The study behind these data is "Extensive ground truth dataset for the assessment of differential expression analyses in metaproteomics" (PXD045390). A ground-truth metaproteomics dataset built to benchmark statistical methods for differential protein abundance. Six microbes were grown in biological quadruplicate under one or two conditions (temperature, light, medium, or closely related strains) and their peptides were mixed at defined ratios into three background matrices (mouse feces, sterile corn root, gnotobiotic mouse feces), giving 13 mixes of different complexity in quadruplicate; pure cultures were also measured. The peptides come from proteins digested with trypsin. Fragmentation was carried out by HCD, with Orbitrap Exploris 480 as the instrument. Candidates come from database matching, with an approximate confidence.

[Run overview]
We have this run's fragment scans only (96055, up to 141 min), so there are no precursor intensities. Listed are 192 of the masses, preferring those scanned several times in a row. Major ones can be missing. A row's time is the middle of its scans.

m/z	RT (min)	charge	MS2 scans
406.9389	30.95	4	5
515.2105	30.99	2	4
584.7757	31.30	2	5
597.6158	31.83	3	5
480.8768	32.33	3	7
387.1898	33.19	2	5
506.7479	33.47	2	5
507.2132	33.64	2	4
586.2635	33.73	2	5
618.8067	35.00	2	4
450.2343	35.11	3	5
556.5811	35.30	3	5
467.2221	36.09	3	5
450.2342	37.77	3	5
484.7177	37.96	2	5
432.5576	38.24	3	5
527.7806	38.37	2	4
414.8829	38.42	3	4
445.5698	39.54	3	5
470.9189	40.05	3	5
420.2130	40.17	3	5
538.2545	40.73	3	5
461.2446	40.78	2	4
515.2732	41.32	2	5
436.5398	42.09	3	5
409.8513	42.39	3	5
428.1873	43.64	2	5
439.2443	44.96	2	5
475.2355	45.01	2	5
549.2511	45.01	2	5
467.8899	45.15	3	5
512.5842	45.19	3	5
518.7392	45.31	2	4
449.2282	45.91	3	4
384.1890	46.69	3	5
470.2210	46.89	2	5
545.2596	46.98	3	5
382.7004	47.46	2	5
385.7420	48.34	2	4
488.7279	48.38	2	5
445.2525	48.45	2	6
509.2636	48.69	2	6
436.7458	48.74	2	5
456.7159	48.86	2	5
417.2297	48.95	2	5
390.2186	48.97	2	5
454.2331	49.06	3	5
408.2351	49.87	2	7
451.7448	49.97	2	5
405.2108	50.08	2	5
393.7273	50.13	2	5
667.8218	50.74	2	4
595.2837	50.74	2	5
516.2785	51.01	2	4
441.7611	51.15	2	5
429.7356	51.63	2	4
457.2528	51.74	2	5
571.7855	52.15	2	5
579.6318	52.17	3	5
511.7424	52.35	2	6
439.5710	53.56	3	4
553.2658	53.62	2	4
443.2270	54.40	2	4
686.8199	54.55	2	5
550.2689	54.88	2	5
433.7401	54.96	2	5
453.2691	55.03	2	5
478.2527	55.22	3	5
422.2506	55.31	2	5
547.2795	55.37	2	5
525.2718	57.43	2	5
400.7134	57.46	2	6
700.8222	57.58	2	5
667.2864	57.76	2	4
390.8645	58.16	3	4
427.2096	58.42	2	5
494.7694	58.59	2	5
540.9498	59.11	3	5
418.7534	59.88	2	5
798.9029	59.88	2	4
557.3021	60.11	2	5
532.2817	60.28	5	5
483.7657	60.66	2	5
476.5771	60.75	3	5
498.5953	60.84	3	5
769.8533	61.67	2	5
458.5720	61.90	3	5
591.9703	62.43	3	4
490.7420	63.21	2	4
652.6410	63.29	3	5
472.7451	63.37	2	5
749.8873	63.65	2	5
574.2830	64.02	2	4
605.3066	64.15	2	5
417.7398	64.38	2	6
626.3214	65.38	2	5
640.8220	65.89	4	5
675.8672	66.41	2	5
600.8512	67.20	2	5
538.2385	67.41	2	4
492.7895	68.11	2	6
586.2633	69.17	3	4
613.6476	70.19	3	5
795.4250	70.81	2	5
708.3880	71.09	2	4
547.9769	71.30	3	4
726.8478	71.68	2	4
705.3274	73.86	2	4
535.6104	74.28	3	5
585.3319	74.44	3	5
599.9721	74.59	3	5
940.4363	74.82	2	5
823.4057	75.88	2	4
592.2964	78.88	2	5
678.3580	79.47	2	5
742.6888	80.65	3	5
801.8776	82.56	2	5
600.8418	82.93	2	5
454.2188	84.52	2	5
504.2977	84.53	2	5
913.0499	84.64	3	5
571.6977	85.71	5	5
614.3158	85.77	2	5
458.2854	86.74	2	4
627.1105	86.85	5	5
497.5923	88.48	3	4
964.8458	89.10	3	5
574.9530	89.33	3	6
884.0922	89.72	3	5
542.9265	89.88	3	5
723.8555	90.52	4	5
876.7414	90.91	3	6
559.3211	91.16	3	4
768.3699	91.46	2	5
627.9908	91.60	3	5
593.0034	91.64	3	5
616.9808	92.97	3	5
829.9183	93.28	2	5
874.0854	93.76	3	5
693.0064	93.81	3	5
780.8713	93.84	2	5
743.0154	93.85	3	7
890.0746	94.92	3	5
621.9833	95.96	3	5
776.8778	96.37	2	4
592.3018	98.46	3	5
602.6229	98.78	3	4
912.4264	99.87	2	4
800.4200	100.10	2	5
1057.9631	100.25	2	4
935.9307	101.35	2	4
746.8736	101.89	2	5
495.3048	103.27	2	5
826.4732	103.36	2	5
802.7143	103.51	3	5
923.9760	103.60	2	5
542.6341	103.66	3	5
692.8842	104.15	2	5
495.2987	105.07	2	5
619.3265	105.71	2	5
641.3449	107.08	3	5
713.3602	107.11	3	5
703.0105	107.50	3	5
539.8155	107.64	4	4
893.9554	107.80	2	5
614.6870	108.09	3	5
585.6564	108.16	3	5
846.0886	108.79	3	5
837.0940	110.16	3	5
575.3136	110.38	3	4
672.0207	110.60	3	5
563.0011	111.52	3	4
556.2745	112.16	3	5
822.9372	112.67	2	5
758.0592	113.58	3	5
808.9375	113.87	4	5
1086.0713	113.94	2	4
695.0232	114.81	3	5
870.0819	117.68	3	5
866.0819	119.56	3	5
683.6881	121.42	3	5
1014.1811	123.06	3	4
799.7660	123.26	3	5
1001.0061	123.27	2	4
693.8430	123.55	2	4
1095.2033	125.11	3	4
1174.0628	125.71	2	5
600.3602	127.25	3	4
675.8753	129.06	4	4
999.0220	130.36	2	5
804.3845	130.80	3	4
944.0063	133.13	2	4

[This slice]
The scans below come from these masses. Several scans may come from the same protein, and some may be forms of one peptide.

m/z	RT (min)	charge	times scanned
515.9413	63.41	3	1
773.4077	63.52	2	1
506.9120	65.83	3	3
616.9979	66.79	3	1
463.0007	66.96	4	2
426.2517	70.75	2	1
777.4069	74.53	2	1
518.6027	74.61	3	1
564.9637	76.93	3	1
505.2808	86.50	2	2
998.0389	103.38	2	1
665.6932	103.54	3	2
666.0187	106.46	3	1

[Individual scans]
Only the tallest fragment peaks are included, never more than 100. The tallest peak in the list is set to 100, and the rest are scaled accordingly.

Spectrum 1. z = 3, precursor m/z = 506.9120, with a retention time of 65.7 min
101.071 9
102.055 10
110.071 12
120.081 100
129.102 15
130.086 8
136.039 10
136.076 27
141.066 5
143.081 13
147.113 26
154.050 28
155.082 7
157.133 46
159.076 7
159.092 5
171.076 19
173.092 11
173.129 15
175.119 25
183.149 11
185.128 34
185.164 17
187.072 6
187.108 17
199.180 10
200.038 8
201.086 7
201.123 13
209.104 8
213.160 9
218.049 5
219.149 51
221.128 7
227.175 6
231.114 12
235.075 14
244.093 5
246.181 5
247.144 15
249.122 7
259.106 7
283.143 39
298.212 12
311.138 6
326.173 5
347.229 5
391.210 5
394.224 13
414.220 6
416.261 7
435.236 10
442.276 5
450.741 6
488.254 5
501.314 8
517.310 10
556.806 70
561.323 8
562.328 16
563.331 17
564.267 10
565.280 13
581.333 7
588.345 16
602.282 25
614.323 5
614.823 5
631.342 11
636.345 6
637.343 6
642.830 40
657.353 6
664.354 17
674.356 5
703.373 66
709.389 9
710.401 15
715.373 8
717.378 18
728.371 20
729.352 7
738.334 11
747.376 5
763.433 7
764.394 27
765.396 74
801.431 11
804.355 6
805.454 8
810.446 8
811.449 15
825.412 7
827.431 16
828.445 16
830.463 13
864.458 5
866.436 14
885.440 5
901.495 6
First choice: SM(ox)GDPIDLDEVRR, 0.90
From: Pantothenate kinase (coaA, Q1MNG0, Rhizobium johnstonii)
Fragment assignments: E immonium at 102.055, b2-64 at 171.076, y1 at 175.119, b2 at 235.075, y6(2+) at 394.224, y9(2+) at 556.806, y10(2+) at 614.323, y10(2+) M+1 at 614.823, y11(2+) at 642.830, y5 at 674.356, y7-17 at 885.440
Likely also present: FYDATGALR/2 at m/z 507.26, with b2 at 311.138, y4 at 416.261, y5 at 517.310, y6 at 588.345, y7 at 703.373, y8 at 866.436

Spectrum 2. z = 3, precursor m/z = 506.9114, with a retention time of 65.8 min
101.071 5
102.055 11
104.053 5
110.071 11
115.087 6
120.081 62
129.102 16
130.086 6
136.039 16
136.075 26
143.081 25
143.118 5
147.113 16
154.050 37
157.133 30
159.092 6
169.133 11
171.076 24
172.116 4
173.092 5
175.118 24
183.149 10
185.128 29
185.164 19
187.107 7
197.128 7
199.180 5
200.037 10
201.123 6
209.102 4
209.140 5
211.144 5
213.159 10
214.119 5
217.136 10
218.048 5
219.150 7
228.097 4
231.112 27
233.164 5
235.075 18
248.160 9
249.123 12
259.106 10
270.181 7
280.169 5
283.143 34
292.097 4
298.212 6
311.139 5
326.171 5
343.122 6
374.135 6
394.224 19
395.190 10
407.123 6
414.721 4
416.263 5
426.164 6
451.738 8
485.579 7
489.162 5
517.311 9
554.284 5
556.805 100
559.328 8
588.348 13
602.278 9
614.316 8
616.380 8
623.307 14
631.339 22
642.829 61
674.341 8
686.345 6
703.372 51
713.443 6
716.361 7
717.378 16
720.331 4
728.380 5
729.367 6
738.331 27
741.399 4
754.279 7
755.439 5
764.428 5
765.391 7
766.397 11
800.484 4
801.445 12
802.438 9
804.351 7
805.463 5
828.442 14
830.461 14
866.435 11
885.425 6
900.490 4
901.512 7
Same precursor as scan 1 and at about the same time. Shared peaks include that scan's b2, y1, y6(2+), y9(2+), y10(2+) and y11(2+).
First choice: SM(ox)GDPIDLDEVRR, 0.99
From: Pantothenate kinase (coaA, Q1MNG0, Rhizobium johnstonii)
Fragment assignments: E immonium at 102.055, M immonium at 104.053, b2-64 at 171.076, y1 at 175.118, b3-64 at 228.097, b2 at 235.075, y4(2+) at 280.169, b3 at 292.097, int DPI at 326.171, b4-64 at 343.122, y6(2+) at 394.224, b4 at 407.123, y7(2+) at 451.738, precursor-64(3+) at 485.579, int PIDLD at 554.284, y9(2+) at 556.805, y4 at 559.328, y10(2+) at 614.316, y11(2+) at 642.829
Likely also present: FYDATGALR/2 at m/z 507.26, with b2 at 311.139, y4 at 416.263, b3 at 426.164, y5 at 517.311, y6 at 588.348, y7 at 703.372, y8 at 866.435

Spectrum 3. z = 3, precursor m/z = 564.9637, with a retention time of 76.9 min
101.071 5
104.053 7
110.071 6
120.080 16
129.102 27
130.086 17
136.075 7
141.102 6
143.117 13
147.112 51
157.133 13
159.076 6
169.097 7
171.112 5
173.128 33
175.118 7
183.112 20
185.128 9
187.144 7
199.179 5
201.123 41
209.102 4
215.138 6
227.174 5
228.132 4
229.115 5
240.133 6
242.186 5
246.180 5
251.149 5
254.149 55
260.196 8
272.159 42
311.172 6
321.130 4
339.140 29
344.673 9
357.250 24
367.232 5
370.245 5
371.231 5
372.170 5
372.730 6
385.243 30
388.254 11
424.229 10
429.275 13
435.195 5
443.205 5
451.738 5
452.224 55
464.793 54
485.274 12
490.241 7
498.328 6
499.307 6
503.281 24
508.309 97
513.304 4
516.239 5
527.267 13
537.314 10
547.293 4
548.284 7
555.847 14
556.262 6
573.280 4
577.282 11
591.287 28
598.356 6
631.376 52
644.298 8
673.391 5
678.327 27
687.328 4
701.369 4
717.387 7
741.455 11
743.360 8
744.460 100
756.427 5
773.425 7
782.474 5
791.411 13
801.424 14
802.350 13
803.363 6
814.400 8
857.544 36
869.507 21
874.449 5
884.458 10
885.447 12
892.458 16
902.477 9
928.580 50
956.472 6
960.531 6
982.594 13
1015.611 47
First choice: FRADTPLTLTSDEVK, 0.99
From: Pantothenate kinase (coaA, Q1MNG0, Rhizobium johnstonii)
Fragment assignments: F immonium at 120.080, y1-18 at 129.102, y1-17 at 130.086, y1 at 147.112, y2 at 246.180, b6(2+) at 344.673, b8(2+) at 451.738, b4 at 490.241, y9(2+) at 503.281, b5-18 at 573.280, y5 at 577.282, b5 at 591.287, y6 at 678.327, a7 at 773.425, y7 at 791.411, b7 at 801.424, y8-18 at 874.449, b8-18 at 884.458, b8-17 at 885.447, y8 at 892.458, b8 at 902.477

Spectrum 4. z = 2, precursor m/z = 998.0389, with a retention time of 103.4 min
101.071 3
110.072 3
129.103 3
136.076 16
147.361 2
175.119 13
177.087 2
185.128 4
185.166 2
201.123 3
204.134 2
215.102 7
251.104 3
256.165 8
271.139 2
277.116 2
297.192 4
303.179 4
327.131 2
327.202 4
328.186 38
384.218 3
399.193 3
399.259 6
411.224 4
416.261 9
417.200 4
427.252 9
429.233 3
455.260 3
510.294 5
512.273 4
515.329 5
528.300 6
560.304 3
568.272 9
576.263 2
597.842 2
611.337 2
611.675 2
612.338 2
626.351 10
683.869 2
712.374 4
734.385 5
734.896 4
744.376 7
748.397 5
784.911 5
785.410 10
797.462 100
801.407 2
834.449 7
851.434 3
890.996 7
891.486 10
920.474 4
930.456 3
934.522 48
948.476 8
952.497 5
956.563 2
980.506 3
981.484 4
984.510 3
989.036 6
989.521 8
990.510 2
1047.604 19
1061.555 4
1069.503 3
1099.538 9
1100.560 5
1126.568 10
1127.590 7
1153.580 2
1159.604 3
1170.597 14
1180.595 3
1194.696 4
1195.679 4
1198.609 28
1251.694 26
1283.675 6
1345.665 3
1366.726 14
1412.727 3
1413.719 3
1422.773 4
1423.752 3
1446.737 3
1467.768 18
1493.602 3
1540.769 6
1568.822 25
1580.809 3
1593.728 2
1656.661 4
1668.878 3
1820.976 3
First choice: VDLVTTDGFLHPNAVLQR, 0.99
From: Pantothenate kinase (coaA, Q1MNG0, Rhizobium johnstonii)
Fragment assignments: Q immonium at 101.071, H immonium at 110.072, y1 at 175.119, int VT at 201.123, b2 at 215.102, y2 at 303.179, b3 at 328.186, a4 at 399.259, y3 at 416.261, int VTTD at 417.200, b4 at 427.252, int DLVT at 429.233, b5-18 at 510.294, y4 at 515.329, b5 at 528.300, y10(2+) at 597.842, b6-18 at 611.337, y11(2+) at 626.351, y12(2+) at 683.869, y13(2+) at 734.385, b7 at 744.376, y14(2+) at 784.911, y14(2+) M+1 at 785.410, y7 at 797.462, b8 at 801.407, y15(2+) at 834.449, y16(2+) at 890.996, a9 at 920.474, b9-18 at 930.456, y8 at 934.522, b9 at 948.476, precursor-18(2+) at 989.036, precursor-17(2+) at 989.521, y9 at 1047.604, b10 at 1061.555, b11-18 at 1180.595, b11 at 1198.609, y11 at 1251.694, y12 at 1366.726, y13 at 1467.768, y14 at 1568.822, b17 at 1820.976
Likely also present: ALAAQGAELAFTYQGDALGK/2 at m/z 998.02, with b2 at 185.128, y2 at 204.134, b3 at 256.165, b4 at 327.202, b5 at 455.260, y6 at 560.304, y10 at 1099.538, y15 at 1540.769

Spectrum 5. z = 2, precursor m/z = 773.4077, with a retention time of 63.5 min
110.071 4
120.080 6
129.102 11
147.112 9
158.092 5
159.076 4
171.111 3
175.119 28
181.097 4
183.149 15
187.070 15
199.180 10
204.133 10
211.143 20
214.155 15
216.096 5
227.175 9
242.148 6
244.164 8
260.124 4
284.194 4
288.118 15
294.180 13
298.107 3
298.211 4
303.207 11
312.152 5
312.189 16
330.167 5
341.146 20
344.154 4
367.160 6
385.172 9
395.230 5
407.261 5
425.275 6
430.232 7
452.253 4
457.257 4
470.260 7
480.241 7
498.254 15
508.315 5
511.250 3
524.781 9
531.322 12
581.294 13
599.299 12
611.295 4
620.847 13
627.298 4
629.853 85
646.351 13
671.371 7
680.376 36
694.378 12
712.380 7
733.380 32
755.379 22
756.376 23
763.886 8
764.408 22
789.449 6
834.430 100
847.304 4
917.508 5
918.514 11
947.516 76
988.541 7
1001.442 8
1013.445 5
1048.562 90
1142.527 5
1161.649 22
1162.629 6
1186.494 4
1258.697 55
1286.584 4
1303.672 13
First choice: ADTPLTLTSDEVKR, 0.99
From: Pantothenate kinase (coaA, Q1MNG0, Rhizobium johnstonii)
Fragment assignments: y1-17 at 158.092, a2 at 159.076, y1 at 175.119, int PL-28 at 183.149, b2 at 187.070, int PL at 211.143, a3 at 260.124, b3 at 288.118, int TPL-18 at 294.180, int TPL at 312.189, b4-18 at 367.160, b4 at 385.172, int PLTL at 425.275, a5 at 470.260, b5-18 at 480.241, b5 at 498.254, y9(2+) at 524.781, y4 at 531.322, b6-18 at 581.294, b6 at 599.299, y11-18(2+) at 620.847, y11(2+) at 629.853, y5 at 646.351, y12-18(2+) at 671.371, y12(2+) at 680.376, b7-18 at 694.378, b7 at 712.380, y6 at 733.380, precursor-18(2+) at 764.408, y7 at 834.430, y8 at 947.516, y9 at 1048.562, y10 at 1161.649, y11 at 1258.697

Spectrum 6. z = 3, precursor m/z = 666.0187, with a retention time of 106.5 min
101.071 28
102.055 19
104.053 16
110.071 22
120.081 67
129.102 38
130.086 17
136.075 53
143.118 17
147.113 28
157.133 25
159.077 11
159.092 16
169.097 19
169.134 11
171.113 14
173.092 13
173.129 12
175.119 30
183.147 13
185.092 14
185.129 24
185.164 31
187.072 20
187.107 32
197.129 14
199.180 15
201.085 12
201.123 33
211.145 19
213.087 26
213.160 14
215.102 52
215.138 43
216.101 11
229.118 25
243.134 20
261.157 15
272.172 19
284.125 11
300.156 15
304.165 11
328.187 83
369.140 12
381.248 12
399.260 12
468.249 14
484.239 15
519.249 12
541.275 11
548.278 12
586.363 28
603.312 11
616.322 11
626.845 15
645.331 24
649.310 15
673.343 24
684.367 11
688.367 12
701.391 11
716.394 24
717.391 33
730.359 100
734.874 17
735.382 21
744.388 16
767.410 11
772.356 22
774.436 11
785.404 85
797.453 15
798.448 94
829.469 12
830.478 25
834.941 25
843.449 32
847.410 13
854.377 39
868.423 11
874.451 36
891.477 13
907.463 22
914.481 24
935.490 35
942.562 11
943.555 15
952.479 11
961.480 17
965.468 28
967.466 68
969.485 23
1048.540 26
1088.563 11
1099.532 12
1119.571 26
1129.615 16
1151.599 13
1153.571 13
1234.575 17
Against scan 4, this peptide measures about 0.97 Da heavier. Recurring here: scan 4's b2, b3, b7 and y1. Shifted by that mass, divided by the ion's charge: that scan's y7 to 798.448, y8 to 935.490, y11(2+) to 626.845, y12(2+) to 684.367, y13(2+) to 734.874.
First choice: VDLVTTDGFLHPN(deam)AVLQR, 0.90; or VDLVTTDGFLHPNAVLQ(deam)R, 0.05
Localization is not certain.
From: Pantothenate kinase (coaA, Q1MNG0, Rhizobium johnstonii)
Fragment assignments for the leading candidate: Q immonium at 101.071, H immonium at 110.071, F immonium at 120.081, y1 at 175.119, a2 at 187.107, b2 at 215.102, int PN(deam)A at 284.125, b3 at 328.187, y8(2+) at 468.249, y5 at 586.363, y11(2+) at 626.845, y12(2+) at 684.367, y6 at 701.391, y13(2+) at 734.874, y13(2+) M+1 at 735.382, b7 at 744.388, y14(2+) at 785.404, y7 at 798.448, y15(2+) at 834.941, y16(2+) at 891.477, y8 at 935.490

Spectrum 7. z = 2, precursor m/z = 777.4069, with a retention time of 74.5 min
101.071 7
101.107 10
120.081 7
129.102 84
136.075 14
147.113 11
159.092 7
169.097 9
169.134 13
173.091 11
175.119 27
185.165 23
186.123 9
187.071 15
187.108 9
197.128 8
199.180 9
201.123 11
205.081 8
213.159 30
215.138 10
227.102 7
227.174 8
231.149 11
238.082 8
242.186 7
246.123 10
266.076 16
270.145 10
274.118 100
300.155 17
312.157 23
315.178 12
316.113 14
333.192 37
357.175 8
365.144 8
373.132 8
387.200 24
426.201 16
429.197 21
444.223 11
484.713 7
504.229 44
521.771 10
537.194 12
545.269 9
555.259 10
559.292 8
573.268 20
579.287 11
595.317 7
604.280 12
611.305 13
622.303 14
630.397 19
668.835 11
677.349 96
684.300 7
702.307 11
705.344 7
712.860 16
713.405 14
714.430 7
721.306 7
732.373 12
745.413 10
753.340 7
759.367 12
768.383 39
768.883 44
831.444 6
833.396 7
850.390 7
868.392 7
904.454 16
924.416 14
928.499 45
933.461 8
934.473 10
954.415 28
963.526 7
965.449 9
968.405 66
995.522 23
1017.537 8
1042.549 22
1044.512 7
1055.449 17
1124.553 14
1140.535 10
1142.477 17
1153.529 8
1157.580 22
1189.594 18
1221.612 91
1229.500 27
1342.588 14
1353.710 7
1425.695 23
First choice: KGFPESYDTGAILR, 0.90
From: Pantothenate kinase (coaA, Q1MNG0, Rhizobium johnstonii)
Fragment assignments: a1 at 101.107, F immonium at 120.081, Y immonium at 136.075, b2-17 at 169.097, y1 at 175.119, b2 at 186.123, b3-18 at 315.178, b3 at 333.192, b9-18(2+) at 504.229, b5 at 559.292, y11(2+) at 611.305, y6 at 630.397, y7 at 745.413, precursor-18(2+) at 768.383, precursor-17(2+) at 768.883, b8 at 924.416, y9 at 995.522, y10 at 1124.553, b11 at 1153.529, y11 at 1221.612, y13 at 1425.695

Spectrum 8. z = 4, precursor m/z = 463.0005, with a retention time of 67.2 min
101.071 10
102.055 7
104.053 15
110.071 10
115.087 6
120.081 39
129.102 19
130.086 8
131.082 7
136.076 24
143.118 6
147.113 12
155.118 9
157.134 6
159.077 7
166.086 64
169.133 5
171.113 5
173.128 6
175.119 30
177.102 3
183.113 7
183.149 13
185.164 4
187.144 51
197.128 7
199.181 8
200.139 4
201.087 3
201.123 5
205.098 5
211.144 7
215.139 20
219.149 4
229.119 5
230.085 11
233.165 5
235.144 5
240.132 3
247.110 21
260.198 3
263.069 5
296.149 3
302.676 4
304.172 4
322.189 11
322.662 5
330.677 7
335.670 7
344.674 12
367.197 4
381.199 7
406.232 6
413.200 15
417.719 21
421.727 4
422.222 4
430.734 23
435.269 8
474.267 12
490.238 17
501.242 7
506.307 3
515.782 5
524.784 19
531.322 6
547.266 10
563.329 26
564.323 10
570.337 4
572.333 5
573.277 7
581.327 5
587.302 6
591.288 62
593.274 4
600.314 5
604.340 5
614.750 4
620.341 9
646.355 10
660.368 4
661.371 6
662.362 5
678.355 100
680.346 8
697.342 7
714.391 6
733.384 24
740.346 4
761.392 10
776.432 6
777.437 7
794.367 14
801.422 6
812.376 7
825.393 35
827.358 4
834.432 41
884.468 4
Relative to scan 3, the neutral mass is about 156.10 Da heavier. Shared peaks include that scan's b4, b5, b6(2+) and b7. Shifted by that mass, divided by the ion's charge: scan 3's y5 to 733.384 (y6 here), y6 to 834.432 (y7 here), y9(2+) to 581.327 (y10(2+) here).
First choice: FRADTPLTLTSDEVKR, 0.99
From: Pantothenate kinase (coaA, Q1MNG0, Rhizobium johnstonii)
Fragment assignments: E immonium at 102.055, F immonium at 120.081, y1 at 175.119, b5(2+) at 296.149, b2 at 304.172, b6-18(2+) at 335.670, b6(2+) at 344.674, y6(2+) at 367.197, y7(2+) at 417.719, y8(2+) at 474.267, b4 at 490.238, y9-18(2+) at 515.782, y9(2+) at 524.784, y4 at 531.322, y10-18(2+) at 572.333, b5-18 at 573.277, y10(2+) at 581.327, b5 at 591.288, y5 at 646.355, y6 at 733.384, b7 at 801.422, y7 at 834.432, b8-18 at 884.468
Likely also present: VM(ox)DGALFR/2 at m/z 462.73, with b2 at 247.110, y2 at 322.189, y3 at 435.269, y4 at 506.307, y5 at 563.329, y6 at 678.355, y7 at 825.393

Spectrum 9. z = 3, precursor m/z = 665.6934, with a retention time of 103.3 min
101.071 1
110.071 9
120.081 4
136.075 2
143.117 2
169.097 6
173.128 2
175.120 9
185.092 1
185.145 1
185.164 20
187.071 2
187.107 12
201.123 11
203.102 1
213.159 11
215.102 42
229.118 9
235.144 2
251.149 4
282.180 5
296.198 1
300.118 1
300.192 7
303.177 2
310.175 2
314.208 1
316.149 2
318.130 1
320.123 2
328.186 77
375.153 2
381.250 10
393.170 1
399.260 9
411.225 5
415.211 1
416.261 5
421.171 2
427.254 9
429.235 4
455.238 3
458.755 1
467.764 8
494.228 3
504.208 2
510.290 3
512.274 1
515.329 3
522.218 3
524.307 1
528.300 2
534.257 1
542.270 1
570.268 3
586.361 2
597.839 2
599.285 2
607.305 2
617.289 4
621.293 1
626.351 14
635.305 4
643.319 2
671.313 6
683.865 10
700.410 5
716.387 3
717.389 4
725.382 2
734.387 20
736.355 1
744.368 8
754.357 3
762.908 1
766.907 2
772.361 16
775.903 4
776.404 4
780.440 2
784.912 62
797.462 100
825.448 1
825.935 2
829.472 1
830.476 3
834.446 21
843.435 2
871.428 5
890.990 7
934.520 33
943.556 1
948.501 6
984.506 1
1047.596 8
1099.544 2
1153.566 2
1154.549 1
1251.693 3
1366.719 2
Same neutral mass as scan 4, at another charge and at about the same time. Shared peaks include that scan's y11, y11(2+), y12, y12(2+), y13(2+), y14(2+), y15(2+) and y16(2+).
First choice: VDLVTTDGFLHPNAVLQR, 0.99
From: Pantothenate kinase (coaA, Q1MNG0, Rhizobium johnstonii)
Fragment assignments: Q immonium at 101.071, H immonium at 110.071, F immonium at 120.081, int VT-28 at 173.128, y1 at 175.120, int TT-18 at 185.092, int LV-28 at 185.164, a2 at 187.107, int VT at 201.123, int TT at 203.102, int LV at 213.159, b2 at 215.102, int DL at 229.118, int LH at 251.149, int LVT-18 at 296.198, int TTD-18 at 300.118, a3 at 300.192, y2 at 303.177, b3-18 at 310.175, int LVT at 314.208, int TTD at 318.130, int DGF at 320.123, b3 at 328.186, int TTDG at 375.153, a4 at 399.260, y3 at 416.261, int TDGF at 421.171, b4 at 427.254, int DLVT at 429.235, int GFLH at 455.238, y8(2+) at 467.764, b5-18 at 510.290, y4 at 515.329, y9(2+) at 524.307, b5 at 528.300, y5 at 586.361, y10(2+) at 597.839, y11(2+) at 626.351, y12(2+) at 683.865, y6 at 700.410, y13-18(2+) at 725.382, y13(2+) at 734.387, y14-18(2+) at 775.903, y14-17(2+) at 776.404, y7-17 at 780.440, y14(2+) at 784.912, y7 at 797.462, y15-17(2+) at 825.935, y15(2+) at 834.446, y16(2+) at 890.990, y8 at 934.520, y17(2+) at 948.501, y9 at 1047.596, y11 at 1251.693, y12 at 1366.719

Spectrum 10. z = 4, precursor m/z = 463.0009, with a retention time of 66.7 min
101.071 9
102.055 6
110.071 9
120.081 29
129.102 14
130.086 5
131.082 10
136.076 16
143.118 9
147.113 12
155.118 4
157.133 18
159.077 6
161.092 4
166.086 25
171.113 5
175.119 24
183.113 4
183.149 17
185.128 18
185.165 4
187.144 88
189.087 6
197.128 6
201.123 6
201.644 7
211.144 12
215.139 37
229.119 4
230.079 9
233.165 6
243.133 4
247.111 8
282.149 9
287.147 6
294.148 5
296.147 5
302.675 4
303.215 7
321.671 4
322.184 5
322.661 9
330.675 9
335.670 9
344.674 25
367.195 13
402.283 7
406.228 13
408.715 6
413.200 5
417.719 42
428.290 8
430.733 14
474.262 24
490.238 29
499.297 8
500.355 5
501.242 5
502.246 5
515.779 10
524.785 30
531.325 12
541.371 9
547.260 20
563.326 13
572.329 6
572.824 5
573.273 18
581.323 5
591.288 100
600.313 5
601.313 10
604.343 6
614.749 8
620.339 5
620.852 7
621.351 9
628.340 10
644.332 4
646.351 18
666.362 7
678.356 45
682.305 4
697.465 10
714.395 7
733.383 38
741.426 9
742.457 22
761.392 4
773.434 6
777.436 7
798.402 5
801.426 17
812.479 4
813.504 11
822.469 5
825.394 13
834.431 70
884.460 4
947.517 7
The same precursor as scan 8 and at about the same time. Shared peaks include scan 8's y5, y6, y6(2+), y7, y7(2+), y8(2+), y9(2+) and y10(2+).
First choice: FRADTPLTLTSDEVKR, 0.99
From: Pantothenate kinase (coaA, Q1MNG0, Rhizobium johnstonii)
Fragment assignments: E immonium at 102.055, F immonium at 120.081, int TS-28 at 161.092, y1 at 175.119, int PL-28 at 183.149, int LT-28 at 187.144, int TS at 189.087, int LT-18 at 197.128, int EV-28 at 201.123, y3(2+) at 201.644, int PL at 211.144, int LT at 215.139, int EV at 229.119, b2-17 at 287.147, b5(2+) at 296.147, y2 at 303.215, b6-18(2+) at 335.670, b6(2+) at 344.674, y6(2+) at 367.195, y3 at 402.283, y7-18(2+) at 408.715, y7(2+) at 417.719, y8(2+) at 474.262, b4 at 490.238, y9-18(2+) at 515.779, y9(2+) at 524.785, y4 at 531.325, b5-18 at 573.273, y10(2+) at 581.323, b5 at 591.288, y11-18(2+) at 620.852, y11-18(2+) M+1 at 621.351, y5-18 at 628.340, y5 at 646.351, y6 at 733.383, a7 at 773.434, b7 at 801.426, y7 at 834.431, b8-18 at 884.460, y8 at 947.517

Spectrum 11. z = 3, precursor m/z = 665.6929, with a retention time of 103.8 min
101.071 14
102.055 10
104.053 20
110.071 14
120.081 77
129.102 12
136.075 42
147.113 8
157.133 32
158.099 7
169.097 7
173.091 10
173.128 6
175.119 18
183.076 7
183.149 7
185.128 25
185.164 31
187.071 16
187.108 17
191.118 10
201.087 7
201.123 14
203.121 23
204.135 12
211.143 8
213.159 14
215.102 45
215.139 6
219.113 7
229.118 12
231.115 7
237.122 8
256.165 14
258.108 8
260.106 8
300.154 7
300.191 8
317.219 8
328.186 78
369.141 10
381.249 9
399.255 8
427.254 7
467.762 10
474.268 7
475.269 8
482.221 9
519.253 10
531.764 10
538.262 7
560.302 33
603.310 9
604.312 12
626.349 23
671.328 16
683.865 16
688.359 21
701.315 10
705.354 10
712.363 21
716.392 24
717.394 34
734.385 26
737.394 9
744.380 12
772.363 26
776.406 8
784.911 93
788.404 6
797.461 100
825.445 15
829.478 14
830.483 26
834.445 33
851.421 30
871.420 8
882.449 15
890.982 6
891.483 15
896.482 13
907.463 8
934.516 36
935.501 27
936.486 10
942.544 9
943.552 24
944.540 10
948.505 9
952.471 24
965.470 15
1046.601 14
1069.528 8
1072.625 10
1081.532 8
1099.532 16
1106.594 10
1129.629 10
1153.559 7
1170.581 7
Same precursor as scan 9 and at about the same time. The peaks in common include scan 9's y8(2+), y11(2+), y12(2+), y13(2+), y14(2+), y15(2+), y16(2+) and y17(2+).
First choice: VDLVTTDGFLHPNAVLQR, 0.99
From: Pantothenate kinase (coaA, Q1MNG0, Rhizobium johnstonii)
Fragment assignments: Q immonium at 101.071, H immonium at 110.071, F immonium at 120.081, y1 at 175.119, a2 at 187.108, b2 at 215.102, a3 at 300.191, b3 at 328.186, b4 at 427.254, y8(2+) at 467.762, y11(2+) at 626.349, y12(2+) at 683.865, b13(2+) at 705.354, y13(2+) at 734.385, b7 at 744.380, y14-17(2+) at 776.406, y14(2+) at 784.911, y7 at 797.461, y15-18(2+) at 825.445, y15(2+) at 834.445, y16(2+) at 890.982, y8 at 934.516, y17(2+) at 948.505
Likely also present: ALAAQGAELAFTYQGDALGK/3 at m/z 665.68, with y1 at 147.113, b2 at 185.128, y2 at 204.135, b3 at 256.165, y3 at 317.219, y6 at 560.302, y7 at 688.359, b8 at 712.363, y8 at 851.421, b10 at 896.482, y9 at 952.471, y10 at 1099.532, y11 at 1170.581

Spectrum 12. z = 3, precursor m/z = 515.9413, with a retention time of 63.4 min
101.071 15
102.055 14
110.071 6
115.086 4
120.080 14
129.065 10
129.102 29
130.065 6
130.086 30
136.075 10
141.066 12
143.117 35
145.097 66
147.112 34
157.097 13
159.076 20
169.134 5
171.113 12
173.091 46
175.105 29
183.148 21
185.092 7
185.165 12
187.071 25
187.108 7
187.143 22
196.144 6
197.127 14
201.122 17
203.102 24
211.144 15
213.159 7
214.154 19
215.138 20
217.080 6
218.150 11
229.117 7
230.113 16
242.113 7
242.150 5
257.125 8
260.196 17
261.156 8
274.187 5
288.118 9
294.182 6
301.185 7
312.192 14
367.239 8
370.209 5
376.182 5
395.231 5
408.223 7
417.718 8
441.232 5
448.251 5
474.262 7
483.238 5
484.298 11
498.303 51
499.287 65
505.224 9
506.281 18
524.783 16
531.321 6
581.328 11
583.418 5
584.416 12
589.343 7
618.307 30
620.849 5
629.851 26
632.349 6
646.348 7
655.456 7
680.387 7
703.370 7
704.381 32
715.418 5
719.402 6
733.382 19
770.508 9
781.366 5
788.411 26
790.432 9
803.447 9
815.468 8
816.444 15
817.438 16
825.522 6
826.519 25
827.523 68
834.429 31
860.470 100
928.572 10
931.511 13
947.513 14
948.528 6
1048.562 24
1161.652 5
The same neutral mass as scan 5, at another charge and at about the same time. Recurring here: that scan's y5, y6, y7, y8, y9, y9(2+), y10 and y11(2+).
First choice: ADTPLTLTSDEVKR, 0.98
From: Pantothenate kinase (coaA, Q1MNG0, Rhizobium johnstonii)
Fragment assignments: E immonium at 102.055, a2 at 159.076, b2 at 187.071, b3 at 288.118, y7(2+) at 417.718, y8(2+) at 474.262, y9(2+) at 524.783, y4 at 531.321, y10(2+) at 581.328, y11-18(2+) at 620.849, y11(2+) at 629.851, y5 at 646.348, y6 at 733.382, y7 at 834.429, y8 at 947.513, y9 at 1048.562, y10 at 1161.652

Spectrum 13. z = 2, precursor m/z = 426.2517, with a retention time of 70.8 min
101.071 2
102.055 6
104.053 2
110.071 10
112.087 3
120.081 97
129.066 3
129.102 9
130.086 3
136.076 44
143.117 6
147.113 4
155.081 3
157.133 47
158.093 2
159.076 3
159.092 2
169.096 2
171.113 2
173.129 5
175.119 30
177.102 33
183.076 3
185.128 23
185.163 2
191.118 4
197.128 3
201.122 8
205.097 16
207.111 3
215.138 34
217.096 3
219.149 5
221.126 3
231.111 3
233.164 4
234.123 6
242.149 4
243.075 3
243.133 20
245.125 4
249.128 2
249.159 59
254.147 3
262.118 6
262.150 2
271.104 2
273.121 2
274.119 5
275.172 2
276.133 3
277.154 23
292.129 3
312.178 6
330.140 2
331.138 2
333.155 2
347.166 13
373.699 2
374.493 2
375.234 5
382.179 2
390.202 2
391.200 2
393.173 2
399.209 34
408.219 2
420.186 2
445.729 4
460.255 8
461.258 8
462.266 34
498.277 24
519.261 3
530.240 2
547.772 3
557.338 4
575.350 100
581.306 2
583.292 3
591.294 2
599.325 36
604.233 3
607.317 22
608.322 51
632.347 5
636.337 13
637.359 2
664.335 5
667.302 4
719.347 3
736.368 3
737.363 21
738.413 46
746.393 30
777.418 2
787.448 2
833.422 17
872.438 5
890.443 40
First choice: IYLSLSR, 0.95
From: Pantothenate kinase (coaA, Q1MNG0, Rhizobium johnstonii)
Fragment assignments: R-17 immonium at 112.087, Y immonium at 136.076, y1-17 at 158.093, y1 at 175.119, y2-17 at 245.125, a2 at 249.159, y2 at 262.150, b2 at 277.154, y3 at 375.234, y4 at 462.266, y5-18 at 557.338, y5 at 575.350, y6 at 738.413
Likely also present: LAGFGSFTVSHR/3 at m/z 426.89, with b2 at 185.128, b3 at 242.149, y2 at 312.178, y3 at 399.209, y4 at 498.277, y5 at 599.325, y6 at 746.393, y7 at 833.422, y8 at 890.443

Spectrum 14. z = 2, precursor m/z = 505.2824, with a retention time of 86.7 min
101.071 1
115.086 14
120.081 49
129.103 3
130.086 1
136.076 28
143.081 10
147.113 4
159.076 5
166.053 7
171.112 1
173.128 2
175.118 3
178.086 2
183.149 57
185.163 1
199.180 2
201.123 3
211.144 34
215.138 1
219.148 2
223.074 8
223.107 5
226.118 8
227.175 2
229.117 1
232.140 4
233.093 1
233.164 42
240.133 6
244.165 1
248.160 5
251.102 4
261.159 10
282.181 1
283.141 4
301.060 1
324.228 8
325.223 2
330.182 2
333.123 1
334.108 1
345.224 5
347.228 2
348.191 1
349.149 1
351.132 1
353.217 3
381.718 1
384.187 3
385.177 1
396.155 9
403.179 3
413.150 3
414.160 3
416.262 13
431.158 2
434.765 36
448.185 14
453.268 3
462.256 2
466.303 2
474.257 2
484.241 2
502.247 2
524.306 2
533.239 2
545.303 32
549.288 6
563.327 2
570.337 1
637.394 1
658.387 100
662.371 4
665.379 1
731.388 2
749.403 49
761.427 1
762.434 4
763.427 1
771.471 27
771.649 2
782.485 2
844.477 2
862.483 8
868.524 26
First choice: FLSLSDVTK, 0.99
From: Pantothenate kinase (coaA, Q1MNG0, Rhizobium johnstonii)
Fragment assignments: F immonium at 120.081, y1-18 at 129.103, y1-17 at 130.086, y1 at 147.113, a2 at 233.164, y2 at 248.160, b2 at 261.159, b3-18 at 330.182, y3 at 347.228, b3 at 348.191, int SLSD at 403.179, y4 at 462.256, y5 at 549.288, y6 at 662.371, y7-18 at 731.388, y7 at 749.403, y8-18 at 844.477, y8 at 862.483
Likely also present: AAPILEALGR/2 at m/z 505.80, with b2 at 143.081, y1 at 175.118, y2 at 232.140, b3 at 240.133, y3 at 345.224, b4 at 353.217, y4 at 416.262, b5 at 466.303, y5 at 545.303, y6 at 658.387, y7 at 771.471, y8 at 868.524

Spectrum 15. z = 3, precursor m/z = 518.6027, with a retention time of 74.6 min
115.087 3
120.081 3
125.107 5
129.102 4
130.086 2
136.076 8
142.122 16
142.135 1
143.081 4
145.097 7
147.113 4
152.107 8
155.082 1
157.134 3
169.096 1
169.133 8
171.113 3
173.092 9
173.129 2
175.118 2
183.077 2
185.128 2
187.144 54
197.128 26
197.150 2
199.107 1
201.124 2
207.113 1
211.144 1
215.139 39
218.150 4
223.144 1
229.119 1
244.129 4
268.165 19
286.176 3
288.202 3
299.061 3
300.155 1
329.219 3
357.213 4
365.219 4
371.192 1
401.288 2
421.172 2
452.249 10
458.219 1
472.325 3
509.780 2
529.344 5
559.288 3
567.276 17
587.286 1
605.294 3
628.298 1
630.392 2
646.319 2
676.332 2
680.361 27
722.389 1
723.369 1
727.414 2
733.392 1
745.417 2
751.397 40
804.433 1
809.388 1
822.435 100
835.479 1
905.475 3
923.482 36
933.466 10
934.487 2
Same neutral mass as scan 7, in a different charge state and at about the same time. The peaks in common include that scan's b5, y1, y6 and y7.
First choice: KGFPESYDTGAILR, 0.90
From: Pantothenate kinase (coaA, Q1MNG0, Rhizobium johnstonii)
Fragment assignments: F immonium at 120.081, Y immonium at 136.076, b2-17 at 169.096, y1 at 175.118, b4-17(2+) at 207.113, y2 at 288.202, y3 at 401.288, y4 at 472.325, y5 at 529.344, b5 at 559.288, y6 at 630.392, b6 at 646.319, y12-17(2+) at 676.332, y7-18 at 727.414, y7 at 745.417, b7 at 809.388
Likely also present: LTAALDSFAK/2 at m/z 518.79, with y1 at 147.113, b2 at 215.139, y2 at 218.150, b3 at 286.176, b4 at 357.213, y3 at 365.219, y4 at 452.249, y5 at 567.276, y6 at 680.361, y7 at 751.397, y8 at 822.435, y9 at 923.482

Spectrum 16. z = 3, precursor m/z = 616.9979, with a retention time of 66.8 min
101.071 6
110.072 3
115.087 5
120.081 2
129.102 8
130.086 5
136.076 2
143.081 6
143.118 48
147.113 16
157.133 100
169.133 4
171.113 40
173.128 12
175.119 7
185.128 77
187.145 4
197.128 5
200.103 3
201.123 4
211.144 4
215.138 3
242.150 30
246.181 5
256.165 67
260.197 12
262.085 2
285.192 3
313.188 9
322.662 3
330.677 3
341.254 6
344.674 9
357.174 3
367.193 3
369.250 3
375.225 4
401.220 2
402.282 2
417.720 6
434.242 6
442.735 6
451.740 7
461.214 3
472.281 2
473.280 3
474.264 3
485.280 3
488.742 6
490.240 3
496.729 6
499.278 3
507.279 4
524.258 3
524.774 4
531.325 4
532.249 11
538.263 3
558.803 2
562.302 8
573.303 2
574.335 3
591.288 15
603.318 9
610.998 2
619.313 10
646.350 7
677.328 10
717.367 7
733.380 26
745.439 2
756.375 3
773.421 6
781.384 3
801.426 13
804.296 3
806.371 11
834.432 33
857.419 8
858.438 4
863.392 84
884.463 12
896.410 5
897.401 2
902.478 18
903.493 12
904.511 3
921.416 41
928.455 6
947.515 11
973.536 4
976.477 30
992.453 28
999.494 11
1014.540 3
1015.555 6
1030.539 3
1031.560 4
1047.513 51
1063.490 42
The same neutral mass as scan 8, in a different charge state and at about the same time. The peaks in common include scan 8's y1, y4, y5, y6, y6(2+), y7, y7(2+) and y8(2+).
First choice: FRADTPLTLTSDEVKR, 0.99
From: Pantothenate kinase (coaA, Q1MNG0, Rhizobium johnstonii)
Fragment assignments: F immonium at 120.081, y1 at 175.119, b6(2+) at 344.674, y6(2+) at 367.193, b7(2+) at 401.220, y3 at 402.282, y7(2+) at 417.720, b8-18(2+) at 442.735, b8(2+) at 451.740, y8(2+) at 474.264, b4 at 490.240, b9-18(2+) at 499.278, y4 at 531.325, b10(2+) at 558.803, b5 at 591.288, precursor-18(3+) at 610.998, y5 at 646.350, y6 at 733.380, b7 at 801.426, y7 at 834.432, b8-18 at 884.463, b8 at 902.478, y8 at 947.515, b9 at 1015.555
Likely also present: AIALGEDQGMVK/2 at m/z 616.32, with y1 at 147.113, b2 at 185.128, y2 at 246.181, b3 at 256.165, b4 at 369.250, y4 at 434.242, y5 at 562.302, y6 at 677.328, y7 at 806.371, y8 at 863.392, y9 at 976.477, y10 at 1047.513

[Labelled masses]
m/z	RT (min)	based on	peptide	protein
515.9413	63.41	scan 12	ADTPLTLTSDEVKR	coaA
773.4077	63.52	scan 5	ADTPLTLTSDEVKR	coaA
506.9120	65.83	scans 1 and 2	SM(ox)GDPIDLDEVRR	coaA
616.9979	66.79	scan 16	FRADTPLTLTSDEVKR	coaA
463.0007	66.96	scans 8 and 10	FRADTPLTLTSDEVKR	coaA
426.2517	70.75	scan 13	IYLSLSR	coaA
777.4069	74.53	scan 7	KGFPESYDTGAILR	coaA
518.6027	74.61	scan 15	KGFPESYDTGAILR	coaA
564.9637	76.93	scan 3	FRADTPLTLTSDEVK	coaA
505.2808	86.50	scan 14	FLSLSDVTK	coaA
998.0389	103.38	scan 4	VDLVTTDGFLHPNAVLQR	coaA
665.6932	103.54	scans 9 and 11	VDLVTTDGFLHPNAVLQR	coaA
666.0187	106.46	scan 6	VDLVTTDGFLHPN(deam)AVLQR (site uncertain)	coaA

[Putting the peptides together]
- Scans 1, 2, 3, 4, 5, 6, 7, 8, 9, 10, 11, 12, 13, 14, 15 and 16: 8 peptides of Pantothenate kinase (coaA, Q1MNG0, Rhizobium johnstonii). These scans cover residues 36-51, 54-73, 92-100, 135-152 and 159-172 of its 331 residues.